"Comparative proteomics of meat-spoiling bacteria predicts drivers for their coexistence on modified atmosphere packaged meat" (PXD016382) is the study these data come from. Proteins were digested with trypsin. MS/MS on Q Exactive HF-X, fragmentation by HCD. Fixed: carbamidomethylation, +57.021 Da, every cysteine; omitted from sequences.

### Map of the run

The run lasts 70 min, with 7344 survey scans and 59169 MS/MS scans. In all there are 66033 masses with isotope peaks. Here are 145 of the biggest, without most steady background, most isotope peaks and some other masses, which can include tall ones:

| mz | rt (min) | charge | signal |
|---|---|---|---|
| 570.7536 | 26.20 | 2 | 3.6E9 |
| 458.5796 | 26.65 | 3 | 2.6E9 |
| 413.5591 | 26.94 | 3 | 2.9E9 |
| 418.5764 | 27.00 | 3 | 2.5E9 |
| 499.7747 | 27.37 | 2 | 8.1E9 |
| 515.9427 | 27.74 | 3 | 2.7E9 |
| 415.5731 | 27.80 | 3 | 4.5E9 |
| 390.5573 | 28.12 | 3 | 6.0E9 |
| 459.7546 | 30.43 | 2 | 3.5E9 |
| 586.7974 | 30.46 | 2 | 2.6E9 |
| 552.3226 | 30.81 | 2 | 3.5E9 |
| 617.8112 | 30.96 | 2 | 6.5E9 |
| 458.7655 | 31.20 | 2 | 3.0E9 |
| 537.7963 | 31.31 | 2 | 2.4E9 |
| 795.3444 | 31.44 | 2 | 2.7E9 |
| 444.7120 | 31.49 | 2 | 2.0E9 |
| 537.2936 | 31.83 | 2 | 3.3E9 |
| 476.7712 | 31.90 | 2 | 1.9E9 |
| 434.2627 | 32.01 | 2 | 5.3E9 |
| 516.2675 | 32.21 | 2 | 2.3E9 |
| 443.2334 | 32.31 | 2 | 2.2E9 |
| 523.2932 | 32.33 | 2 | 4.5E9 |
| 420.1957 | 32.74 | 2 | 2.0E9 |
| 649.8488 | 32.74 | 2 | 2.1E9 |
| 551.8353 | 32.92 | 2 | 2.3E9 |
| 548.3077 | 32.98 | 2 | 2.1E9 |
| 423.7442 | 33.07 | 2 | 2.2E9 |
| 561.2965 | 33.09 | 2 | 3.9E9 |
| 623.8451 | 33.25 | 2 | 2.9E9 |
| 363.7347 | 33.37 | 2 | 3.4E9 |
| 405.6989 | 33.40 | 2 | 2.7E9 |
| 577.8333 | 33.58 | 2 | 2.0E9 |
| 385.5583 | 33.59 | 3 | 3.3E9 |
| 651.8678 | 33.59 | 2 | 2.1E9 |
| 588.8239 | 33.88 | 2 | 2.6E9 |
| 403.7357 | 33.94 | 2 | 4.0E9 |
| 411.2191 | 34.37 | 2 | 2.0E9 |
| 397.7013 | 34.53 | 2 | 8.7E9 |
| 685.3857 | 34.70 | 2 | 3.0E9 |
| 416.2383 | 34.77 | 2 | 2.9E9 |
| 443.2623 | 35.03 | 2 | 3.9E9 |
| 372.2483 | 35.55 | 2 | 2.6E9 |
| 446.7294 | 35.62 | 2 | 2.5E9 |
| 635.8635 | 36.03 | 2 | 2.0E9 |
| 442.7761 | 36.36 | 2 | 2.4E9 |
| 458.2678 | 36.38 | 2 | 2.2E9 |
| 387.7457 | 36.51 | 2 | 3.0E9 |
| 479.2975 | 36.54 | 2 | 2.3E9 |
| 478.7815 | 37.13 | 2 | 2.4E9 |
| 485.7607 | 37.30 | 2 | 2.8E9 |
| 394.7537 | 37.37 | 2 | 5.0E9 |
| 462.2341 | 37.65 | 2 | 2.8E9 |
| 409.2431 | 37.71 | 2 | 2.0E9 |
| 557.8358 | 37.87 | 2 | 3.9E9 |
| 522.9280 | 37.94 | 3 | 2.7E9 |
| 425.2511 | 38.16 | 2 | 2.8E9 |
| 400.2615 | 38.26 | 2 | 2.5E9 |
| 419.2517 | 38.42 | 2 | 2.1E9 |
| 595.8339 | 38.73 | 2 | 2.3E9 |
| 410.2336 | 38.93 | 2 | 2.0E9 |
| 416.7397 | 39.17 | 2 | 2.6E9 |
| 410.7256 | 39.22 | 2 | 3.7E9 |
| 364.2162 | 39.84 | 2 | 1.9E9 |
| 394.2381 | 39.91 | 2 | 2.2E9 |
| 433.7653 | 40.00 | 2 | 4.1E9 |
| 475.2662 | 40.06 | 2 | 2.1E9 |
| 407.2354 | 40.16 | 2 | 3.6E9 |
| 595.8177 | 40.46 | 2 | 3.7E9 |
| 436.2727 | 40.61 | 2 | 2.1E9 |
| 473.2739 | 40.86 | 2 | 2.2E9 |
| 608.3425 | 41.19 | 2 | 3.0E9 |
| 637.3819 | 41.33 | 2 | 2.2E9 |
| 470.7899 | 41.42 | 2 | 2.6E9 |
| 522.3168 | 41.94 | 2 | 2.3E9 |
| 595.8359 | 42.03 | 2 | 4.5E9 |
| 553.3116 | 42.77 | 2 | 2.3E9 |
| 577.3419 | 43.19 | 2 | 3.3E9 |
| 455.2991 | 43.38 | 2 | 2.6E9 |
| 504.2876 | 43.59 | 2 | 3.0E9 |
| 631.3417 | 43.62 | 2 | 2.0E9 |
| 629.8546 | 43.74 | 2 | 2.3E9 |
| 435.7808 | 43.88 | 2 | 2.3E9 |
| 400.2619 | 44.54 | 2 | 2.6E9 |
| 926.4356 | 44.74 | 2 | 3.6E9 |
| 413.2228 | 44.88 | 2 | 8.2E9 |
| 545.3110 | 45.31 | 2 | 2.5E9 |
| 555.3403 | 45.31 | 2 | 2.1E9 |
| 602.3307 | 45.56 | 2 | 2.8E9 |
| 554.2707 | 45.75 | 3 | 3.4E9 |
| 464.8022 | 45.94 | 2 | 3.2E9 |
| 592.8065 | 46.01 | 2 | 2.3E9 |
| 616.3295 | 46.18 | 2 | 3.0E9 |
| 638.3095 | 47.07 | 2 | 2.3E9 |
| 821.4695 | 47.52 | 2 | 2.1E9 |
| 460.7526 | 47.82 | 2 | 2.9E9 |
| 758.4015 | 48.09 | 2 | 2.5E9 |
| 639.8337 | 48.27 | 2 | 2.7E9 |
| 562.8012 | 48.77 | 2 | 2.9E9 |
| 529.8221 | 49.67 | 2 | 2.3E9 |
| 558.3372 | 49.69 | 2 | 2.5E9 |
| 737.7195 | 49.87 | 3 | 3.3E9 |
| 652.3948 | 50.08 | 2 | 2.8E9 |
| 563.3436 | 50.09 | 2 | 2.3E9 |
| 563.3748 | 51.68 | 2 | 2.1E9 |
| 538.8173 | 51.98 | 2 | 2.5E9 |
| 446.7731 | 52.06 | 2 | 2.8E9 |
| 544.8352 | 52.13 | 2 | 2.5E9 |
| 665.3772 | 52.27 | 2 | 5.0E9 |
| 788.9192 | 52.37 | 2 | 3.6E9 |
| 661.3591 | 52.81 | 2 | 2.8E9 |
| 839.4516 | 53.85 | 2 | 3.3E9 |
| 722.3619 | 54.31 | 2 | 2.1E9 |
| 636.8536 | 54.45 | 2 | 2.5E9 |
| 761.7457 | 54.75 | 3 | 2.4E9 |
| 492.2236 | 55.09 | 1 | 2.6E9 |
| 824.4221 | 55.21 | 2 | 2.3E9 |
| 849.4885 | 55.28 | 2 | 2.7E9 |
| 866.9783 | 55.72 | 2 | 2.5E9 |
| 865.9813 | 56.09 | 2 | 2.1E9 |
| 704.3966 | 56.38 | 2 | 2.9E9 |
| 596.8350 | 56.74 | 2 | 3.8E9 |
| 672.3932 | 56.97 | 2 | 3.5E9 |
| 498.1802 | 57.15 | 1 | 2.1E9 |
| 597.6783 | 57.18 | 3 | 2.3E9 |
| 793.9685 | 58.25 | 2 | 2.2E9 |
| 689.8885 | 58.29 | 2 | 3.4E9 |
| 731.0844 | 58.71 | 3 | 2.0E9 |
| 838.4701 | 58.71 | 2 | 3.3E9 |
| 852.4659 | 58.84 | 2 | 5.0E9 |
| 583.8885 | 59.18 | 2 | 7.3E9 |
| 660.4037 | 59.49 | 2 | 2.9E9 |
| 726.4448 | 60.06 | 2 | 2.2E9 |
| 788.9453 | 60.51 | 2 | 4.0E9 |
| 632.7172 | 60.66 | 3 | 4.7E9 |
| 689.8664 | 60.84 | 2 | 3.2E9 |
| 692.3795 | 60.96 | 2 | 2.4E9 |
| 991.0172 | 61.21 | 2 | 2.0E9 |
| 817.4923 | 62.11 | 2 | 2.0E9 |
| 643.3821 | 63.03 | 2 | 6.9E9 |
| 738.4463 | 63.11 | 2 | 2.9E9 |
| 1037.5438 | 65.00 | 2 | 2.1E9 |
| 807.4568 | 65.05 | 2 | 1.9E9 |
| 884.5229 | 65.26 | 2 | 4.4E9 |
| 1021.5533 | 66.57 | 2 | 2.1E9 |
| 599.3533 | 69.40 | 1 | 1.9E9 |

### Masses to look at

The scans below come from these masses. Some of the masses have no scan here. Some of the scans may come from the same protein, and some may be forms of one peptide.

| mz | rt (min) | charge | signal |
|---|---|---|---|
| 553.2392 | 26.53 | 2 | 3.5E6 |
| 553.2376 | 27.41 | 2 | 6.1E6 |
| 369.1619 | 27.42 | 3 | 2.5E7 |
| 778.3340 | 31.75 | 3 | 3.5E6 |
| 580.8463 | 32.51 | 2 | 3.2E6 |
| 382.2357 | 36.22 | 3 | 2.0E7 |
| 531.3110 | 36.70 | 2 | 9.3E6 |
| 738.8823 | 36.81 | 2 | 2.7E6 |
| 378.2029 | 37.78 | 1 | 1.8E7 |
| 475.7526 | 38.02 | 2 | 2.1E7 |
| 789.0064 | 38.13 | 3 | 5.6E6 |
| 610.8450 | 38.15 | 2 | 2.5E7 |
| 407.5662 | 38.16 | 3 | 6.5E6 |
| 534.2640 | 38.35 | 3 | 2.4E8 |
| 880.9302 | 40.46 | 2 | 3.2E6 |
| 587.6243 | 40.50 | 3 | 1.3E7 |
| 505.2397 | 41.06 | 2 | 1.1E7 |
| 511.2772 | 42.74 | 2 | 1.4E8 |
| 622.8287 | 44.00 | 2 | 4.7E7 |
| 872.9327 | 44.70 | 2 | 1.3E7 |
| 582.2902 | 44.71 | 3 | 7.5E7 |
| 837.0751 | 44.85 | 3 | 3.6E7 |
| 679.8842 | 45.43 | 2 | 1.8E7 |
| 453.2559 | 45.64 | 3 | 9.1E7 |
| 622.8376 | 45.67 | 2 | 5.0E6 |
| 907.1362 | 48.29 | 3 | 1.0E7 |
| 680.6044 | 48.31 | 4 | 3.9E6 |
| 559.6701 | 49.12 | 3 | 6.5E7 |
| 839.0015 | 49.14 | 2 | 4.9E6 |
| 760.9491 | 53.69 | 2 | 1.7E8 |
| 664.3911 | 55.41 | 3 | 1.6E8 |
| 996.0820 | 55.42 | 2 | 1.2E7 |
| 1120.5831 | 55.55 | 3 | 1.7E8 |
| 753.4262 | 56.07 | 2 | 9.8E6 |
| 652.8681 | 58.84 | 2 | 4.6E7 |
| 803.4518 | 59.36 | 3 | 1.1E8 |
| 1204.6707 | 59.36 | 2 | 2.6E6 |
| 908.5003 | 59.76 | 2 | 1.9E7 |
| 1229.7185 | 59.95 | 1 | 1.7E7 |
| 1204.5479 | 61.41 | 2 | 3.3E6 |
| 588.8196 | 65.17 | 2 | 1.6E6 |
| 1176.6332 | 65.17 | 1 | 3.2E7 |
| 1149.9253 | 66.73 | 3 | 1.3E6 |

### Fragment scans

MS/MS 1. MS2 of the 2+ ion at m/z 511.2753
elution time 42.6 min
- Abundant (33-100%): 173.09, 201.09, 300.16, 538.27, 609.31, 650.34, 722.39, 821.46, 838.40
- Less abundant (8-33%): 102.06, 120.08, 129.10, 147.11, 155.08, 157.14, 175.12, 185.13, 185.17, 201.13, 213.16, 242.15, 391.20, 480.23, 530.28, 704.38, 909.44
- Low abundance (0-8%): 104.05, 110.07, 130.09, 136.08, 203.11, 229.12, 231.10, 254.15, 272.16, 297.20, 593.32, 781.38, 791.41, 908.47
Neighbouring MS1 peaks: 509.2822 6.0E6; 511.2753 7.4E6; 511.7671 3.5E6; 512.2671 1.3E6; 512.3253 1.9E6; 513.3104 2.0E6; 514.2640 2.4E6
Peptide call: AEVLAFSER
Confidence in the match: almost certain
Peaks accounted for: b2 201.09 | y5 609.31 | y6 722.39 | a2 173.09 | y7 821.46 | y4 538.27 | b3 300.16 | int LA-CO 157.14 | imm. F 120.08 | int LA 185.13 | int VL-CO 185.17 | y1 175.12 | y3 391.20 | int VL 213.16 | imm. E 102.06 | int EV-CO 201.13 | y6-H2O 704.38 | int EV 229.12 | a3 272.16

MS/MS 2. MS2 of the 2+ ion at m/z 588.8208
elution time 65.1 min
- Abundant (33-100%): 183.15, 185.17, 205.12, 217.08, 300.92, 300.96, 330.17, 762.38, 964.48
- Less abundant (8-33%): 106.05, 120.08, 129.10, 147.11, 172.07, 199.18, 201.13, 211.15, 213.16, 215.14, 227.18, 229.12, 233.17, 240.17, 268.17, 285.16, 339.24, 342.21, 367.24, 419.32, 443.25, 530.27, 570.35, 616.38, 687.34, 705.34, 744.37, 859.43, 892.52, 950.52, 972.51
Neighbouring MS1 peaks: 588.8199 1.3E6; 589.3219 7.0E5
Peptide call: TDLLDFGPIVS
Confidence in the match: almost certain
Peaks accounted for: b7 762.38 | y2 205.12 | b3 330.17 | b2 217.08 | imm. F 120.08 | b7-H2O 744.37 | y1 106.05 | int DLL 342.21 | b8 859.43 | int GPI 268.17 | int GPIV 367.24 | b4 443.25 | b6-H2O 687.34 | b6 705.34 | b9 972.51

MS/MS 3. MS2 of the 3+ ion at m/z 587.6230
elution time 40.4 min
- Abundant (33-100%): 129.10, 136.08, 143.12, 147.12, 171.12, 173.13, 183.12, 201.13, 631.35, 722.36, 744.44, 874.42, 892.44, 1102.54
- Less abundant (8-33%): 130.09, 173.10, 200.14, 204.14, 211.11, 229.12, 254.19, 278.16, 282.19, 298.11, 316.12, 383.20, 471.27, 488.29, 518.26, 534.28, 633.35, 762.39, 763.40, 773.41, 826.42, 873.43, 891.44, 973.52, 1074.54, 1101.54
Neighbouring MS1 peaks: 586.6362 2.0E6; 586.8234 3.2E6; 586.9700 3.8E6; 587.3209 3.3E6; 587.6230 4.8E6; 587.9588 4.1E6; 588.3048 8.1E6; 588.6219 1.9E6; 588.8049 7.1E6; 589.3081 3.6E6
Peptide call: GIM(ox)PDEHSNYLGNIGK
Confidence in the match: highly likely
Peaks accounted for: a2 143.12 | y1-H2O 129.10 | b2 171.12 | imm. Y 136.08 | y13++ 722.36 | y1 147.12 | y2 204.14 | y5 488.29 | y1-NH3 130.09
Apparently also in the isolation window: EADIIINAGEK, charge 2, m/z 586.82; its peaks: b3 316.12 | y5 518.26 | y6 631.35 | y7 744.44

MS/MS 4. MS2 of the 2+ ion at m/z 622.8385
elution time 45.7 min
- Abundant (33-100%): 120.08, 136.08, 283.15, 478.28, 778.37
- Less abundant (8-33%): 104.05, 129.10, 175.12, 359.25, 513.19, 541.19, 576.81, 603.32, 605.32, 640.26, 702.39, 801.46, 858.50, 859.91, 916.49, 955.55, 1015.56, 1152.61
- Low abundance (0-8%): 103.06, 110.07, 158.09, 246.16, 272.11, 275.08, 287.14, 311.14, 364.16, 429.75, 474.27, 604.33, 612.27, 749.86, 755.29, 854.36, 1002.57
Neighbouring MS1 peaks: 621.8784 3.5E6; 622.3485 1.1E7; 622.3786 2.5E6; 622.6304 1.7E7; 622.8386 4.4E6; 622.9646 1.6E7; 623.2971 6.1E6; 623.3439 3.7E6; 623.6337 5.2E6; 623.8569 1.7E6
Peptide call: ASMPPLKDVMR
Confidence in the match: more likely than not
Peaks accounted for: y8++ 478.28 | y1 175.12 | y8 955.55 | imm. M 104.05 | y7 858.50 | y7++ 429.75 | b3-H2O 272.11 | y1-NH3 158.09

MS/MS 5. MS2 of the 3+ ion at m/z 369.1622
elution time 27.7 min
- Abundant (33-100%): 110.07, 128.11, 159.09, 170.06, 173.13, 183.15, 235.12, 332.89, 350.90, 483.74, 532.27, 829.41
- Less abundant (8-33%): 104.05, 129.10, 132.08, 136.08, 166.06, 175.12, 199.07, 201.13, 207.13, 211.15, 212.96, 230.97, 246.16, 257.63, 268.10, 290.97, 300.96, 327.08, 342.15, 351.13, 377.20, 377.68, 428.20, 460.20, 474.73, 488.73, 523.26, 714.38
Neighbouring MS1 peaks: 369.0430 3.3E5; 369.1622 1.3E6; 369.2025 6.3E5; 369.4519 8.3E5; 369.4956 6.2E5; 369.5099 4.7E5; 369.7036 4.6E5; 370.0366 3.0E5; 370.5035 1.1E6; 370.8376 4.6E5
Peptide call: WM(ox)EEHMAR
Confidence in the match: almost certain
Peaks accounted for: imm. H 110.07 | imm. W 159.09 | y7-CH4SO++ 428.20 | y3 377.20 | y7++ 460.20 | y1 175.12 | imm. M 104.05 | y4++ 257.63 | y2 246.16 | y6-H2O++ 377.68

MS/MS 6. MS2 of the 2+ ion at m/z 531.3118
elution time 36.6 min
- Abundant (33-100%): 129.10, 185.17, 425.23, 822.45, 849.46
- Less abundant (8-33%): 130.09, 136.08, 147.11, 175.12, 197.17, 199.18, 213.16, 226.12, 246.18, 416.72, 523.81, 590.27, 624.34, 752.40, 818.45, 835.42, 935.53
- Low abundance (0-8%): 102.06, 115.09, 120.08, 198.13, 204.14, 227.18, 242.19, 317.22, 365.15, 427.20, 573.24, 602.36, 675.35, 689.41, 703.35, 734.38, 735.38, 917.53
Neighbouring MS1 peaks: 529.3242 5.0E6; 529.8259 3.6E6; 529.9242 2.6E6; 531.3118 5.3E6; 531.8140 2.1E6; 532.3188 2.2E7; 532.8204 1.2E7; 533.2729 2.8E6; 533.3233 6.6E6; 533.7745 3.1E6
Peptide call: IVPQSNYLK
Confidence in the match: almost certain
Peaks accounted for: y7++ 425.23 | y1-H2O 129.10 | a2 185.17 | y7 849.46 | y1 147.11 | y5 624.34 | b2 213.16 | y6 752.40 | y1-NH3 130.09 | int PQ 226.12 | int PQSNY 590.27 | imm. Y 136.08 | y7-NH3++ 416.72 | y6-NH3 735.38 | int PQSNYL 703.35 | int PQSN 427.20 | int PQ-CO 198.13 | y2-H2O 242.19 | int SNY 365.15

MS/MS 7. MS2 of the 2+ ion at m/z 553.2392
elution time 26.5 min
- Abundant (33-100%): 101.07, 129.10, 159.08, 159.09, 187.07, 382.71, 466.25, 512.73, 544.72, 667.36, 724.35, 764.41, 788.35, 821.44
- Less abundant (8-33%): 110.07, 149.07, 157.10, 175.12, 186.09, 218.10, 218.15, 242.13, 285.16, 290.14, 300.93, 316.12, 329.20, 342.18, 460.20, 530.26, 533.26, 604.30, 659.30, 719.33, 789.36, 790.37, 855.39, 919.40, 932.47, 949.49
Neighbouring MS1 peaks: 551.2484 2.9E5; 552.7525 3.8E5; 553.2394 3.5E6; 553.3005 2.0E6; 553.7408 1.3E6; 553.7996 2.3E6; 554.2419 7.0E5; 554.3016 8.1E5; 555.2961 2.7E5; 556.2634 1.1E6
Peptide call: WMEEHM(ox)AR
Confidence in the match: almost certain
Peaks accounted for: imm. W 159.09 | prec-NH3++ 544.72 | y6 788.35 | y6-CH4SO 724.35 | a2 290.14 | y7 919.40 | y7-CH4SO 855.39 | y1 175.12 | y4 530.26 | y7++ 460.20 | y3-CH4SO 329.20 | y5 659.30 | imm. H 110.07

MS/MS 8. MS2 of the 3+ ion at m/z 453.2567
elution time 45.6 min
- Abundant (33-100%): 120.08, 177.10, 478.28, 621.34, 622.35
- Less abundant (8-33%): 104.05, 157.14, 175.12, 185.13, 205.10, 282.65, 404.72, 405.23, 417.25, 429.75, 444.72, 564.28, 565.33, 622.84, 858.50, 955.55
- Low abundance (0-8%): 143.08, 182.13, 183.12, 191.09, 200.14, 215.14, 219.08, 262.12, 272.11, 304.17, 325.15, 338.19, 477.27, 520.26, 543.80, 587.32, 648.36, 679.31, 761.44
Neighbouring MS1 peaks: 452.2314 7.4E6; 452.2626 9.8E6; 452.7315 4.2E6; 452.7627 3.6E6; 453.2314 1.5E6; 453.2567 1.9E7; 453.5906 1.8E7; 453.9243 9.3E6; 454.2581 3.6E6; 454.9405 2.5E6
Peptide call: IASMPPLKDVMR
Confidence in the match: almost certain
Peaks accounted for: y8++ 478.28 | y8 955.55 | y7 858.50 | a2 157.14 | y7++ 429.75 | y11++ 622.84 | y1 175.12 | imm. M 104.05 | b2 185.13 | y3 405.23 | int SM-CO 191.09 | y5 648.36 | y10++ 587.32 | y4 520.26 | y9++ 543.80 | y6 761.44 | b9++ 477.27 | int SM 219.08

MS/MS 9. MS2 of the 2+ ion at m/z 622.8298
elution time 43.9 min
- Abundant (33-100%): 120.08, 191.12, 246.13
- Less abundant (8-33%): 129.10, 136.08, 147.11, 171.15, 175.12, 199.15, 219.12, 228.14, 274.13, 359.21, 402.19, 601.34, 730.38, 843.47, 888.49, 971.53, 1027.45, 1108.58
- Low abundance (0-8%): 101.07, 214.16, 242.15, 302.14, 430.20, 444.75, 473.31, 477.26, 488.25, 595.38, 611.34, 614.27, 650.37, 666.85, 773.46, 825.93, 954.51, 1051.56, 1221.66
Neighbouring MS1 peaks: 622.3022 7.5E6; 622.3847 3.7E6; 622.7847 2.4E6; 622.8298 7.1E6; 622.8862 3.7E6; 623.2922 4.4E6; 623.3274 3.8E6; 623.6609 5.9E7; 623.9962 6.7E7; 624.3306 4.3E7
Peptide call: CIQIEIEPSR
Confidence in the match: almost certain
Peaks accounted for: a2 246.13 | y8 971.53 | y6 730.38 | y7 843.47 | b3 402.19 | y3 359.21 | b2 274.13 | y5 601.34 | y1 175.12 | imm. Q 101.07 | y4 488.25 | y8-NH3 954.51 | y8-H2O++ 477.26

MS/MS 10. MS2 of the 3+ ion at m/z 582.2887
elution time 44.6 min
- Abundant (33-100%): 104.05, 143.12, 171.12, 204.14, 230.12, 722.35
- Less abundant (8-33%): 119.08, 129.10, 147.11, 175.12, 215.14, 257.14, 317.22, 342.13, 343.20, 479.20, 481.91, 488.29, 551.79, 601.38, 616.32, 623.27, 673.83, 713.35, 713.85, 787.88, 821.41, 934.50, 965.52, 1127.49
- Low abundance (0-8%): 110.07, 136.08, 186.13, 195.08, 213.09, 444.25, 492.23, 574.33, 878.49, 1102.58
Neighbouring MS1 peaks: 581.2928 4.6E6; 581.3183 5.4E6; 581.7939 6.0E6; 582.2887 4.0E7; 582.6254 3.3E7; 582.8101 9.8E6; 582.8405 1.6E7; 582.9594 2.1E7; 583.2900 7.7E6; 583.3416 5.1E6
Against scan 3, the neutral mass is about 16.00 Da lighter. Recurring here: that scan's b2, y1, y2, y5 and y13++.
Peptide call: GIMPDEHSNYLGNIGK
Confidence in the match: almost certain
Peaks accounted for: a2 143.12 | y13++ 722.35 | imm. M 104.05 | b2 171.12 | y2 204.14 | y5 488.29 | y14++ 787.88 | y9 965.52 | y1-H2O 129.10 | y13-NH3++ 713.85 | y6 601.38 | y3 317.22 | y13-H2O++ 713.35 | y1 147.11 | y10++ 551.79 | y11++ 616.32 | int PDEH 479.20 | int PDE 342.13 | y12++ 673.83 | y13+++ 481.91 | int PD 213.09 | y8 878.49 | y10 1102.58 | y2-H2O 186.13 | imm. H 110.07 | imm. Y 136.08
Apparently also in the isolation window: TQIVVMGMER, charge 2, m/z 582.31; its peaks: y1 175.12 | b2 230.12 | b3 343.20 | y4 492.23 | y5 623.27 | y7 821.41 | y8 934.50

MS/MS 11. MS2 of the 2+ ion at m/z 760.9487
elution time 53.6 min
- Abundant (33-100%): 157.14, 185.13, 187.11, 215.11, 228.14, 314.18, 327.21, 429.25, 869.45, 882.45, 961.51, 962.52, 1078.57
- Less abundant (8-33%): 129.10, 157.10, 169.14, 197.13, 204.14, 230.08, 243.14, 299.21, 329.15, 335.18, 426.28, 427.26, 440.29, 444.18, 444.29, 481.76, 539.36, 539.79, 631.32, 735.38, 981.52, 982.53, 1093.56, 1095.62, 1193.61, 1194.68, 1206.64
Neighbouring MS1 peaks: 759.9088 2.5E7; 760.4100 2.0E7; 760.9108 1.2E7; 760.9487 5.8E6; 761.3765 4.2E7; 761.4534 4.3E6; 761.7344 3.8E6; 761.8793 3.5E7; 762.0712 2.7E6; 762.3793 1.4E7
Peptide call: GVAVVIIPDDIPANK
Confidence in the match: almost certain
Peaks accounted for: y4 429.25 | y8 869.45 | b3 228.14 | b4 327.21 | y9 982.53 | b5 426.28 | y10 1095.62 | b6 539.36 | a4 299.21 | y11 1194.68 | a2 129.10 | b2 157.10
Apparently also in the isolation window: DVNDPVFSAEIMGK, charge 2, m/z 761.38; its peaks: y2 204.14 | b2 215.11 | b3 329.15 | y3 335.18 | b4 444.18 | y7 735.38 | y8 882.45 | y9 981.52 | y10 1078.57 | y11 1193.61

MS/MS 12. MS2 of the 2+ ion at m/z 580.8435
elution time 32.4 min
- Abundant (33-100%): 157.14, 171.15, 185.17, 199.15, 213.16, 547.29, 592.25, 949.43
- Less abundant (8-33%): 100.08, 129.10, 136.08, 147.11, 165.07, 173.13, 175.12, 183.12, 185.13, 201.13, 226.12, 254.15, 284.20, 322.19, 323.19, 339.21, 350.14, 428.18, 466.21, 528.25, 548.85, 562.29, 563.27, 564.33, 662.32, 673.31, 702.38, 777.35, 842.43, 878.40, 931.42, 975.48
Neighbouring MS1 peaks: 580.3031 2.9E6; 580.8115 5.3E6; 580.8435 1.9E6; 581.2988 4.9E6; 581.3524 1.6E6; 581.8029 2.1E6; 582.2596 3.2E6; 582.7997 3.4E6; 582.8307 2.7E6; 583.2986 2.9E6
Peptide call: KPVM(ox)LIGTGTK
Confidence in the match: about even
Peaks accounted for: y1-H2O 129.10 | y1 147.11

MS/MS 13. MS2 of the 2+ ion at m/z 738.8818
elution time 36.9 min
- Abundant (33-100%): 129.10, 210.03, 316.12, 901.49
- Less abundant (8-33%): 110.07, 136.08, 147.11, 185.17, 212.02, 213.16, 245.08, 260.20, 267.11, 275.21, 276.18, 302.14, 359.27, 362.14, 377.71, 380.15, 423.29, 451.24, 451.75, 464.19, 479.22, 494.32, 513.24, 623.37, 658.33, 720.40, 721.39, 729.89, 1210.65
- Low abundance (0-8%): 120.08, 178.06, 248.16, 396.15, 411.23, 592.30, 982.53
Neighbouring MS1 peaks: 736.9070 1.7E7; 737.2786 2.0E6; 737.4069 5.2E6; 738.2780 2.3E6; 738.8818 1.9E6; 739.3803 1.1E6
Peptide call: HEEVASLSAAAYTK
Confidence in the match: highly likely
Peaks accounted for: y1-H2O 129.10 | b2 267.11 | imm. H 110.07 | y1 147.11 | imm. Y 136.08 | y12 1210.65 | y2 248.16 | y10 982.53 | y3 411.23 | b3 396.15

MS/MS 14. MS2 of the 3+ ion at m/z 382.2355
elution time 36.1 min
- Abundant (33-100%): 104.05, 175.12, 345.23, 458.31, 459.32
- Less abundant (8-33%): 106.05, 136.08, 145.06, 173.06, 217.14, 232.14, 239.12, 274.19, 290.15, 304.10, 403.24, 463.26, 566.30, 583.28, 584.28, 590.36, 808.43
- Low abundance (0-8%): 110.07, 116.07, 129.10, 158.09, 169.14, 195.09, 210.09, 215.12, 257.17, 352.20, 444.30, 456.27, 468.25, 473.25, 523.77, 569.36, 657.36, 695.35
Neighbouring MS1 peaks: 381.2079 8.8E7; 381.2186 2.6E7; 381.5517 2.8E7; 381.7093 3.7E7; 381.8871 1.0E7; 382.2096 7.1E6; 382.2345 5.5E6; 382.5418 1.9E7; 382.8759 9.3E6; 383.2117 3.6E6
Peptide call: KPVMLIGTGTK
Confidence in the match: about even
Peaks accounted for: imm. M 104.05 | y5 463.26 | b5 569.36 | b4 456.27 | y2-NH3++ 116.07

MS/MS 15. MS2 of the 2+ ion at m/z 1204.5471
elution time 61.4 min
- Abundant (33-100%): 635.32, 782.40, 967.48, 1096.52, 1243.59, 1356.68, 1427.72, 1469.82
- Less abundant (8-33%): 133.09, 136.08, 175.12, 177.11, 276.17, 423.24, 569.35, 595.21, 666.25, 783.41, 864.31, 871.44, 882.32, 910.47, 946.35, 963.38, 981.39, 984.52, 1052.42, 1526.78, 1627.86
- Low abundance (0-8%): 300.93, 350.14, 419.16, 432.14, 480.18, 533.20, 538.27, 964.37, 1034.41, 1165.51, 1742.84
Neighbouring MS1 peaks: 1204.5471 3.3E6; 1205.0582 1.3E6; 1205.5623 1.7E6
Peptide call: ADYSNDDTVALFEGQFPDFTR
Confidence in the match: highly likely
Peaks accounted for: y5 635.32 | y10 1243.59 | y12 1427.72 | y8 967.48 | y11 1356.68 | y9 1096.52 | y6 782.40 | imm. Y 136.08 | y3 423.24 | y13 1526.78 | y1 175.12 | b9-H2O 963.38 | b9 981.39 | b10 1052.42 | b8-H2O 864.31 | y2 276.17 | b8 882.32 | b6 666.25 | int DYSN 480.18 | b3 350.14 | b10-H2O 1034.41 | int SNDD 432.14 | b9-NH3 964.37 | y4 538.27 | b11 1165.51

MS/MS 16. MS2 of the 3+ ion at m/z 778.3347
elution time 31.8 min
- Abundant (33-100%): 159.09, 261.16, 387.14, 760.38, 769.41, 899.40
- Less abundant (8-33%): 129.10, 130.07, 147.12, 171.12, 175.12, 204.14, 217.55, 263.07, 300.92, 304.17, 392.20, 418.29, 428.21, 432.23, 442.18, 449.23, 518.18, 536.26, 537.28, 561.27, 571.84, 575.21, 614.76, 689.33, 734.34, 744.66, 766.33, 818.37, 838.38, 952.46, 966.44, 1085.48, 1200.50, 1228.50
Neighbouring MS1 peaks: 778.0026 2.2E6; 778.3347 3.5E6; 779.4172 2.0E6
Peptide call: IGETHDGGAQMDWMDQEQER
Confidence in the match: highly likely
Peaks accounted for: imm. W 159.09 | b10 966.44 | y1 175.12 | b9 838.38 | y5 689.33 | y3 432.23 | y4 561.27 | y2 304.17 | b2 171.12

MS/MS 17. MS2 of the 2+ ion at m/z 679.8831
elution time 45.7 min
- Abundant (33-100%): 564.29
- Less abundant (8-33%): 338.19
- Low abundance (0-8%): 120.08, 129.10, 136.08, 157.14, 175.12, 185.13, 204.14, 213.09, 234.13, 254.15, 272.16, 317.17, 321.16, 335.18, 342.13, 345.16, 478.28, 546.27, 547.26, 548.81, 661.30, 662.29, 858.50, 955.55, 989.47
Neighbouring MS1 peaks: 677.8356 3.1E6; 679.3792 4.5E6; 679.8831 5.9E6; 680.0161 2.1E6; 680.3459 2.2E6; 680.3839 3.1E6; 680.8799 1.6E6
Peptide call: IASMPPLKDVMR selected as M+1
Confidence in the match: highly likely
Peaks accounted for: y8++ 478.28 | y1 175.12 | y8 955.55 | b3 272.16 | b2 185.13 | b3-H2O 254.15 | y7 858.50 | a2 157.14

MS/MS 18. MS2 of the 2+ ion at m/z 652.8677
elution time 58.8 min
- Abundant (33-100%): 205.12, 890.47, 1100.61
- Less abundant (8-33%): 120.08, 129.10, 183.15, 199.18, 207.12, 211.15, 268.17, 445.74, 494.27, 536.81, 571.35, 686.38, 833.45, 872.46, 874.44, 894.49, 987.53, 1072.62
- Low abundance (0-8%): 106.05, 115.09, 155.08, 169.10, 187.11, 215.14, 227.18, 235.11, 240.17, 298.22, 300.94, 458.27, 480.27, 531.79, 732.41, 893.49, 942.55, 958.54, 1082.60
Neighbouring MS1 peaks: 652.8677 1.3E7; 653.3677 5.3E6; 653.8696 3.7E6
Compared with scan 2, this peptide measures about 128.09 Da heavier. Shared peaks include scan 2's y1 and y2. Shifted by that mass: that scan's b3 to 458.27 (b4 here), b4 to 571.35 (b5 here), b6 to 833.45 (b7 here), b7 to 890.47 (b8 here), b8 to 987.53 (b9 here).
Peptide call: KTDLLDFGPIVS
Confidence in the match: almost certain
Peaks accounted for: b8 890.47 | b10 1100.61 | y2 205.12 | int PI-CO 183.15 | b9++ 494.27 | b6 686.38 | imm. F 120.08 | b5 571.35 | a10 1072.62 | b7 833.45 | b8++ 445.74 | int PI 211.15 | int GPI 268.17 | int LL-CO 199.18 | b9 987.53 | b8-H2O 872.46 | b4 458.27 | int LL 227.18 | y1 106.05 | b10-H2O 1082.60 | y2-H2O 187.11 | int GP 155.08

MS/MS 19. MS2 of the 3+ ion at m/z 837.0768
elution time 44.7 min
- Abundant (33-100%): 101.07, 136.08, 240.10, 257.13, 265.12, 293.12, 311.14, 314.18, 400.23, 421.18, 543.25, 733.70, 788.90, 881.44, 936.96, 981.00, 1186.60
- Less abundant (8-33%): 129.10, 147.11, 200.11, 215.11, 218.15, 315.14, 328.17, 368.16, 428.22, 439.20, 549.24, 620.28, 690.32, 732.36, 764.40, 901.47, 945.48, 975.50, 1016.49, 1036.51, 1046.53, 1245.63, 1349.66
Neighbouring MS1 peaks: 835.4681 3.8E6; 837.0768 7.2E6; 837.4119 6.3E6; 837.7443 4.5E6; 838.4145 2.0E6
Peptide call: YEQQAQGQLNYGIDHGDINFAK
Confidence in the match: almost certain
Peaks accounted for: imm. Y 136.08 | y16++ 881.44 | a2 265.12 | b2 293.12 | imm. Q 101.07 | y18++ 981.00 | y17-NH3++ 936.96 | int QQ 257.13 | b3 421.18 | y11 1186.60 | y14++ 788.90 | y9 1016.49 | y19-NH3++ 1036.51 | y1 147.11 | y13++ 732.36 | y7 764.40 | y8 901.47 | y2 218.15 | int QA 200.11 | b5 620.28 | y17++ 945.48 | y1-H2O 129.10 | int QQA 328.17 | b4 549.24 | y12 1349.66

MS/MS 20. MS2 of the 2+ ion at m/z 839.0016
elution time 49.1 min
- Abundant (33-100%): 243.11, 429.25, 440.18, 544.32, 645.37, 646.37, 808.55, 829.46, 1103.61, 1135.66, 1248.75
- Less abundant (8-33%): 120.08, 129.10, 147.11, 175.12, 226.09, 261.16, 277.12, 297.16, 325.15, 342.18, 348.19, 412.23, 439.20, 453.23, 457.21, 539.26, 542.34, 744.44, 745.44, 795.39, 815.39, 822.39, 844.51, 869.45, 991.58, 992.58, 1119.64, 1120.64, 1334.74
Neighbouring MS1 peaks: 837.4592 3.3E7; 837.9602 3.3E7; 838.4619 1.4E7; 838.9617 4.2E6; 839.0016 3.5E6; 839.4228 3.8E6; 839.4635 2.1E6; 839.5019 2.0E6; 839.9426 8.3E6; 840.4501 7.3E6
Peptide call: RGVAVVIIPDDIPANK
Confidence in the match: highly likely
Peaks accounted for: y4 429.25 | b11 1135.66 | b12 1248.75 | b8 808.55 | y2 261.16 | y5 542.34 | y8 869.45 | y1 147.11 | y4-NH3 412.23 | y1-H2O 129.10
Apparently also in the isolation window: QNVDVQFVVTPVNSK, charge 2, m/z 837.46; its peaks: b2 243.11 | b3 342.18 | y3 348.19 | b4 457.21 | y5 544.32 | y6 645.37 | y7 744.44

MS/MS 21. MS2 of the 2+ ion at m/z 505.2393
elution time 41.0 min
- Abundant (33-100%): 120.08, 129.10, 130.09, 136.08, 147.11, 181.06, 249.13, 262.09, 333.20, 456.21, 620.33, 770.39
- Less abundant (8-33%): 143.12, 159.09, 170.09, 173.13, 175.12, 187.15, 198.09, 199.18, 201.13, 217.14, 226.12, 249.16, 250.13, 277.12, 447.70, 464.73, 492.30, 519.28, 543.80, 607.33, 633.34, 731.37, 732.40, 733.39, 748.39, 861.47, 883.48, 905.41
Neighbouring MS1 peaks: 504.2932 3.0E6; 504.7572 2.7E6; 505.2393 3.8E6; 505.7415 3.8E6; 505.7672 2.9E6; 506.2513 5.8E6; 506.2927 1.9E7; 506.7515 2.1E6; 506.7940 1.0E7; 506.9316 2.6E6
Peptide call: NM(ox)QTWWK
Confidence in the match: almost certain
Peaks accounted for: y1-H2O 129.10 | y1 147.11 | y2 333.20 | y1-NH3 130.09 | y4 620.33 | b2 262.09 | imm. W 159.09 | y5 748.39 | y3 519.28 | b2-CH4SO 198.09

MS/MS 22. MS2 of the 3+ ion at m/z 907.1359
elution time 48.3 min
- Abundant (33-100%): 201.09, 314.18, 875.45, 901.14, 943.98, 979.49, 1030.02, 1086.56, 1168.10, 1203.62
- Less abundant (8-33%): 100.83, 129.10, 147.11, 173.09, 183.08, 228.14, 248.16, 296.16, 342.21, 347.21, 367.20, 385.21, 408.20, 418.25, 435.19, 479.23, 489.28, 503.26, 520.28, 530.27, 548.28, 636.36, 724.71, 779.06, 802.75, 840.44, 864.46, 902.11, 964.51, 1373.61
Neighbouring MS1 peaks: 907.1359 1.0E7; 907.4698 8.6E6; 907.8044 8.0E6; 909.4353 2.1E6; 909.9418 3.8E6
Peptide call: EALAYLTAHGEEVTNRPFLQACTK
Confidence in the match: almost certain
Peaks accounted for: y18++ 1030.02 | y19++ 1086.56 | y16++ 943.98 | y20++ 1168.10 | prec-H2O+++ 901.14 | b2 201.09 | y17++ 979.49 | b3 314.18 | y15++ 875.45 | y21++ 1203.62 | b4 385.21 | b3-H2O 296.16 | b5 548.28 | y22+++ 840.44 | y21+++ 802.75 | b4-H2O 367.20 | a2 173.09 | a5 520.28 | b5-H2O 530.27 | y2 248.16 | y4 479.23 | y8 964.51 | y1 147.11 | y1-H2O 129.10 | y3 408.20 | b2-H2O 183.08

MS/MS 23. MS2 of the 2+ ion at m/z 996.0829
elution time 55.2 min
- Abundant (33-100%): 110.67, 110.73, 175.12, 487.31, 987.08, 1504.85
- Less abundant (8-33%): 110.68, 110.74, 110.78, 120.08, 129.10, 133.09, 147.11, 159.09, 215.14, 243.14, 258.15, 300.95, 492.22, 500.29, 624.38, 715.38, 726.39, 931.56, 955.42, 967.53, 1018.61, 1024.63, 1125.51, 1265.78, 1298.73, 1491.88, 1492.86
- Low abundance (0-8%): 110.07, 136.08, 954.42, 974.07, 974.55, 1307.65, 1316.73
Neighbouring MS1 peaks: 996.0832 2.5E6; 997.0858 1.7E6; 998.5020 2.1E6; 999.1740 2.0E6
Peptide call: EITRPEQLPLIVDQAIR
Confidence in the match: highly likely
Peaks accounted for: y4 487.31 | prec-H2O++ 987.08 | b13 1504.85 | y1 175.12 | y11-H2O++ 624.38 | y16++ 931.56 | b4 500.29 | y13 1491.88 | b6 726.39 | y11 1265.78 | y9 1024.63 | b8 967.53 | a2 215.14 | b2 243.14

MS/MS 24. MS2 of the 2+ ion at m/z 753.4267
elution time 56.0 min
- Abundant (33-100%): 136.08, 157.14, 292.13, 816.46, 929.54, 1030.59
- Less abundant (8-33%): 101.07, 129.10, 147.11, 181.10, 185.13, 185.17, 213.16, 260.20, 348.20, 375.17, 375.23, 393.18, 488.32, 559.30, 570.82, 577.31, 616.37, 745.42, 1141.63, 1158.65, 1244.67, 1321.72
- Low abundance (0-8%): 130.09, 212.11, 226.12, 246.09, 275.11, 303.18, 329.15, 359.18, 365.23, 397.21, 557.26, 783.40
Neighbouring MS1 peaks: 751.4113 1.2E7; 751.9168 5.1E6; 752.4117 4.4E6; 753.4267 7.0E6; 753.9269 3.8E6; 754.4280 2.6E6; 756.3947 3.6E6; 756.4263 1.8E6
Peptide call: ALYQTIAEQIDLK
Confidence in the match: almost certain
Peaks accounted for: imm. Y 136.08 | y9 1030.59 | y7 816.46 | int YQ 292.13 | a2 157.14 | y8 929.54 | b2 185.13 | y2 260.20 | y3 375.23 | y6 745.42 | y1 147.11 | y10 1158.65 | y1-H2O 129.10 | y5 616.37 | b3 348.20 | y10-NH3 1141.63 | int YQT-H2O 375.17 | y10-H2O++ 570.82 | int YQT 393.18 | imm. Q 101.07 | b5-H2O 559.30 | b5 577.31 | y11 1321.72 | int AEQ 329.15 | y1-NH3 130.09

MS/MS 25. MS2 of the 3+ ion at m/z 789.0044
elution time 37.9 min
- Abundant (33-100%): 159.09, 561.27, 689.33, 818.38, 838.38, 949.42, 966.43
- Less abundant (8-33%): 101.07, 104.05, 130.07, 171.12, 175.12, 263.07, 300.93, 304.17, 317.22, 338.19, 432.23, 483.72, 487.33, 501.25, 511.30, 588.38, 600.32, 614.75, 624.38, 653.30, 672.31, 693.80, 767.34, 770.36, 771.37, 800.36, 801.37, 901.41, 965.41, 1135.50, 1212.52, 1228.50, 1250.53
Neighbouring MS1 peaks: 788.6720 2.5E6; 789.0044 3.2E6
Compared with scan 16, the neutral mass is about 32.01 Da heavier. Shared peaks include that scan's b2, b9, b10, y1, y2, y3, y4 and y5.
Peptide call: IGETHDGGAQM(ox)DWM(ox)DQEQER
Confidence in the match: highly likely
Peaks accounted for: imm. W 159.09 | y5 689.33 | b10-NH3 949.42 | b10 966.43 | y4 561.27 | b9 838.38 | y3 432.23 | y1 175.12 | y2 304.17 | b8 767.34 | b10++ 483.72 | b12++ 614.75 | b12 1228.50 | y5-NH3 672.31 | b6 653.30 | imm. M 104.05 | b2 171.12 | imm. Q 101.07 | int M(ox)D 263.07

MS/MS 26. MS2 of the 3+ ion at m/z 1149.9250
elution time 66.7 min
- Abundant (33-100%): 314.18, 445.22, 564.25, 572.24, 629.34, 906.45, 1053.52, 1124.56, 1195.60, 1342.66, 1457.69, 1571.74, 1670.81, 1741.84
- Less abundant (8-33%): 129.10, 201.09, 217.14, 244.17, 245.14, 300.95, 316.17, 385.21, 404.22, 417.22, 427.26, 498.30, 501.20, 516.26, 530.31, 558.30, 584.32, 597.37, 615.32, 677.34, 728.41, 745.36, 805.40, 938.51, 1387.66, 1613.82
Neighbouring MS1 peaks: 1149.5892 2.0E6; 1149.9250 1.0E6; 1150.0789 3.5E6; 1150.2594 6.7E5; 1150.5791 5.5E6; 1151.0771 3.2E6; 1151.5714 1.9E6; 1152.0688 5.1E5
Peptide call: IGTKPAFEAMQEADLLLMVGNDYPYGTYLPK selected as M+2
Confidence in the match: less likely
Peaks accounted for: b17-NH3++ 906.45 | y2 244.17 | y8 938.51 | y12 1387.66 | b14++ 745.36

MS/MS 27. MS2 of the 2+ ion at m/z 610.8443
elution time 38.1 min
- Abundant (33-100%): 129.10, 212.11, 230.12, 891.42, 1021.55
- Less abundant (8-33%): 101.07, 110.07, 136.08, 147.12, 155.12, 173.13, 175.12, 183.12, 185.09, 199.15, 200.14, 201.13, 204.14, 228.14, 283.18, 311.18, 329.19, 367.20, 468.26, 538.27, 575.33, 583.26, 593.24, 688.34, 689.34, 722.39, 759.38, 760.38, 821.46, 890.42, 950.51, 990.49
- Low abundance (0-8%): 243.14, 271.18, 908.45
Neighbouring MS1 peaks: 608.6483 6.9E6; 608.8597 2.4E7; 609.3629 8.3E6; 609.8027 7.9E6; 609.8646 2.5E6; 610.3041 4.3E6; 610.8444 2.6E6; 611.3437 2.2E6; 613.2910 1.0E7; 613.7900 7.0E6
Relative to scan 1, the neutral mass is about 199.14 Da heavier. Recurring here: scan 1's y1, y4, y6 and y7.
Peptide call: AKAEVLAFSER
Confidence in the match: almost certain
Peaks accounted for: y9 1021.55 | y6 722.39 | b2 200.14 | y8 950.51 | y7 821.46 | y1 175.12 | b2-NH3 183.12 | y10++ 575.33 | y4 538.27 | b3 271.18
Apparently also in the isolation window: GATVMAGYTYGK, charge 2, m/z 609.80; its peaks: y1 147.12 | y2 204.14 | b3 230.12 | b4 329.19 | y3 367.20 | y4 468.26 | y6 688.34 | y7 759.38 | y8 890.42

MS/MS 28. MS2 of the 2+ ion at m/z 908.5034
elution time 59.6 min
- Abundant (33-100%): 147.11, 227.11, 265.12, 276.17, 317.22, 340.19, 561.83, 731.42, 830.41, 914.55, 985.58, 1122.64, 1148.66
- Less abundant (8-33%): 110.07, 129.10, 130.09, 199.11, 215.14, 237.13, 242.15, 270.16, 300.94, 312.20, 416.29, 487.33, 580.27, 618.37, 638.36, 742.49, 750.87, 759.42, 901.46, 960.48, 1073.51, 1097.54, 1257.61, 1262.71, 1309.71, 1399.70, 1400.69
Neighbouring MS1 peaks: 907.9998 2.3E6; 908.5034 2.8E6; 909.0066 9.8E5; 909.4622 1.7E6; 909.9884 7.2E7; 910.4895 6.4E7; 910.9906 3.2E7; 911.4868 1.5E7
Peptide call: NEIPVVYSGDIAAAVGLK
Confidence in the match: more likely than not
Peaks accounted for: y3 317.22 | y10 914.55 | y1 147.11 | y1-H2O 129.10 | y4 416.29 | y8 742.49 | y5 487.33 | y1-NH3 130.09

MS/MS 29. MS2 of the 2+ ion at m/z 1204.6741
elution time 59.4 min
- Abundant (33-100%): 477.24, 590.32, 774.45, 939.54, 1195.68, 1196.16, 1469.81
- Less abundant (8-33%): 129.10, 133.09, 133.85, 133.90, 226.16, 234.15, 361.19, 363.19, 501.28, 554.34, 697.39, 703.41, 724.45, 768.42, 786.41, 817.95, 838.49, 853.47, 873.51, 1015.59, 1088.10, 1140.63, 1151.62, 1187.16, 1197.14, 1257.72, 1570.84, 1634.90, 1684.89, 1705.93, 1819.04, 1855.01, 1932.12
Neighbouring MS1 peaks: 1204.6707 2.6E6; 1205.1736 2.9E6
Peptide call: KPTQVGLNTPDLEAAVALINESK
Confidence in the match: almost certain
Peaks accounted for: prec-NH3++ 1196.16 | prec-H2O++ 1195.68 | y4 477.24 | y7 774.45 | y14 1469.81 | b9 939.54 | y5 590.32 | b5 554.34 | y6 703.41 | b7 724.45 | b15++ 768.42 | b16 1634.90 | b17++ 853.47 | y12 1257.72 | b11 1151.62 | b8 838.49 | y2 234.15 | y8 873.51 | y10 1015.59 | y15 1570.84 | y16 1684.89 | b2 226.16 | y1-H2O 129.10 | b16++ 817.95 | y18 1855.01 | y22++ 1140.63 | b17 1705.93 | y3 363.19 | b21++ 1088.10 | b18 1819.04 | b19 1932.12

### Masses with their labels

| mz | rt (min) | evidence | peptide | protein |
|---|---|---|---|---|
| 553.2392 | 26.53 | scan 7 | WMEEHM(ox)AR | Putative pyruvate oxidase, thiamin-dependent, FAD-binding (A0A2X0Q197) |
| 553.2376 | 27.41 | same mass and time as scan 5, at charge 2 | WM(ox)EEHMAR | Putative pyruvate oxidase, thiamin-dependent, FAD-binding (A0A2X0Q197) |
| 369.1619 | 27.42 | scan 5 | WM(ox)EEHMAR | Putative pyruvate oxidase, thiamin-dependent, FAD-binding (A0A2X0Q197) |
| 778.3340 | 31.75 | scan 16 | IGETHDGGAQMDWMDQEQER | fusA |
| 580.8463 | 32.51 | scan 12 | KPVM(ox)LIGTGTK (uncertain) | Putative pyruvate oxidase, thiamin-dependent, FAD-binding (A0A2X0Q197), if the peptide is right |
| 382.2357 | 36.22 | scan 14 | KPVMLIGTGTK (uncertain) | Putative pyruvate oxidase, thiamin-dependent, FAD-binding (A0A2X0Q197), if the peptide is right |
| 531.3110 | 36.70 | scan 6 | IVPQSNYLK | SAM-dependent methyltransferase (A0A1D2LX68) |
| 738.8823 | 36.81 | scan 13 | HEEVASLSAAAYTK | Putative pyruvate oxidase, thiamin-dependent, FAD-binding (A0A2X0Q197) |
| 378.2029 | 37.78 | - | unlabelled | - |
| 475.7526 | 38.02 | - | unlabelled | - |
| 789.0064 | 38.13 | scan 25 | IGETHDGGAQM(ox)DWM(ox)DQEQER | fusA |
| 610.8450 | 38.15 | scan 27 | AKAEVLAFSER | Putative pyruvate oxidase, thiamin-dependent, FAD-binding (A0A2X0Q197) |
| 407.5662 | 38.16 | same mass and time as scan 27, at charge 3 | AKAEVLAFSER | Putative pyruvate oxidase, thiamin-dependent, FAD-binding (A0A2X0Q197) |
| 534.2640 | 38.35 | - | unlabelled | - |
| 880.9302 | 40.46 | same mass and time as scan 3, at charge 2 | GIM(ox)PDEHSNYLGNIGK | Putative pyruvate oxidase, thiamin-dependent, FAD-binding (A0A2X0Q197) |
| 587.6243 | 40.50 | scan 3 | GIM(ox)PDEHSNYLGNIGK | Putative pyruvate oxidase, thiamin-dependent, FAD-binding (A0A2X0Q197) |
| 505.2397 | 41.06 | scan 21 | NM(ox)QTWWK | Putative pyruvate oxidase, thiamin-dependent, FAD-binding (A0A2X0Q197) |
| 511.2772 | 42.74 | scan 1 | AEVLAFSER | Putative pyruvate oxidase, thiamin-dependent, FAD-binding (A0A2X0Q197) |
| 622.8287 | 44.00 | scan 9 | CIQIEIEPSR | Putative pyruvate oxidase, thiamin-dependent, FAD-binding (A0A2X0Q197) |
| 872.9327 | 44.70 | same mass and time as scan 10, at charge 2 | GIMPDEHSNYLGNIGK | Putative pyruvate oxidase, thiamin-dependent, FAD-binding (A0A2X0Q197) |
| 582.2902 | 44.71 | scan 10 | GIMPDEHSNYLGNIGK | Putative pyruvate oxidase, thiamin-dependent, FAD-binding (A0A2X0Q197) |
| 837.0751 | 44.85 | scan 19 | YEQQAQGQLNYGIDHGDINFAK | Putative pyruvate oxidase, thiamin-dependent, FAD-binding (A0A2X0Q197) |
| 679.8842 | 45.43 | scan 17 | IASMPPLKDVMR selected as M+1 | Putative pyruvate oxidase, thiamin-dependent, FAD-binding (A0A2X0Q197) |
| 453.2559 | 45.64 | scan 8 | IASMPPLKDVMR | Putative pyruvate oxidase, thiamin-dependent, FAD-binding (A0A2X0Q197) |
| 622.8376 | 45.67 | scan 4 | ASMPPLKDVMR (uncertain) | Putative pyruvate oxidase, thiamin-dependent, FAD-binding (A0A2X0Q197), if the peptide is right |
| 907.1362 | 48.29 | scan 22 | EALAYLTAHGEEVTNRPFLQACTK | Putative pyruvate oxidase, thiamin-dependent, FAD-binding (A0A2X0Q197) |
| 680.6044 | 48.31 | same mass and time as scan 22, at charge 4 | EALAYLTAHGEEVTNRPFLQACTK | Putative pyruvate oxidase, thiamin-dependent, FAD-binding (A0A2X0Q197) |
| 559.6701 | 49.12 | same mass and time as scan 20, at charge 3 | RGVAVVIIPDDIPANK | Putative pyruvate oxidase, thiamin-dependent, FAD-binding (A0A2X0Q197) |
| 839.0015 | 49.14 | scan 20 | RGVAVVIIPDDIPANK | Putative pyruvate oxidase, thiamin-dependent, FAD-binding (A0A2X0Q197) |
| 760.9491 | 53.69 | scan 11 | GVAVVIIPDDIPANK | Putative pyruvate oxidase, thiamin-dependent, FAD-binding (A0A2X0Q197) |
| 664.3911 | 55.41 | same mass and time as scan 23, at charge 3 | EITRPEQLPLIVDQAIR | Putative pyruvate oxidase, thiamin-dependent, FAD-binding (A0A2X0Q197) |
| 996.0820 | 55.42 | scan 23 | EITRPEQLPLIVDQAIR | Putative pyruvate oxidase, thiamin-dependent, FAD-binding (A0A2X0Q197) |
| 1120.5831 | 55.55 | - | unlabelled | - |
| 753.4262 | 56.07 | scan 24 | ALYQTIAEQIDLK | Putative 4-oxalocrotonate tautomerase, isomerase activity (A0A2X0QDZ6) |
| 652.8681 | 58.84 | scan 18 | KTDLLDFGPIVS | FeS cluster biogenesis domain-containing protein (A0A1D2K8N2) |
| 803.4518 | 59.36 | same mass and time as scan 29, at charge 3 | KPTQVGLNTPDLEAAVALINESK | Putative pyruvate oxidase, thiamin-dependent, FAD-binding (A0A2X0Q197) |
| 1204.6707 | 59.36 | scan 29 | KPTQVGLNTPDLEAAVALINESK | Putative pyruvate oxidase, thiamin-dependent, FAD-binding (A0A2X0Q197) |
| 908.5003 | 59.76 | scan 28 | NEIPVVYSGDIAAAVGLK (uncertain) | fusA, if the peptide is right |
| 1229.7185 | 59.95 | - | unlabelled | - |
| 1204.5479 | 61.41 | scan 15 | ADYSNDDTVALFEGQFPDFTR | SAM-dependent methyltransferase (A0A1D2LX68) |
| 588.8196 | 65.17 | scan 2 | TDLLDFGPIVS | FeS cluster biogenesis domain-containing protein (A0A1D2K8N2) |
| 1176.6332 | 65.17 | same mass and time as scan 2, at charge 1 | TDLLDFGPIVS | FeS cluster biogenesis domain-containing protein (A0A1D2K8N2) |
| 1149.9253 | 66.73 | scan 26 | IGTKPAFEAMQEADLLLMVGNDYPYGTYLPK selected as M+2 (only a guess) | Putative pyruvate oxidase, thiamin-dependent, FAD-binding (A0A2X0Q197), if the peptide is right |

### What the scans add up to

- Scans 1, 3, 5, 7, 8, 9, 10, 11, 13, 17, 19, 20, 21, 22, 23, 27 and 29: 14 peptides of Putative pyruvate oxidase, thiamin-dependent, FAD-binding (BTBSAS_160025, A0A2X0Q197). These scans cover residues 51-64, 132-148, 154-169, 182-204, 217-227, 240-255, 290-299, 316-354, 470-491 and 562-573 of its 576 residues. Scans 4, 12, 14 and 26 may belong here too.
- Scans 2 and 18: 2 peptides of FeS cluster biogenesis domain-containing protein (BTBSAS_10157, A0A1D2K8N2). These scans cover residues 86-97 of its 97 residues.
- Scans 6 and 15: 2 peptides of SAM-dependent methyltransferase (CNY62_08120, A0A1D2LX68). These scans cover residues 190-198 and 211-231 of its 285 residues.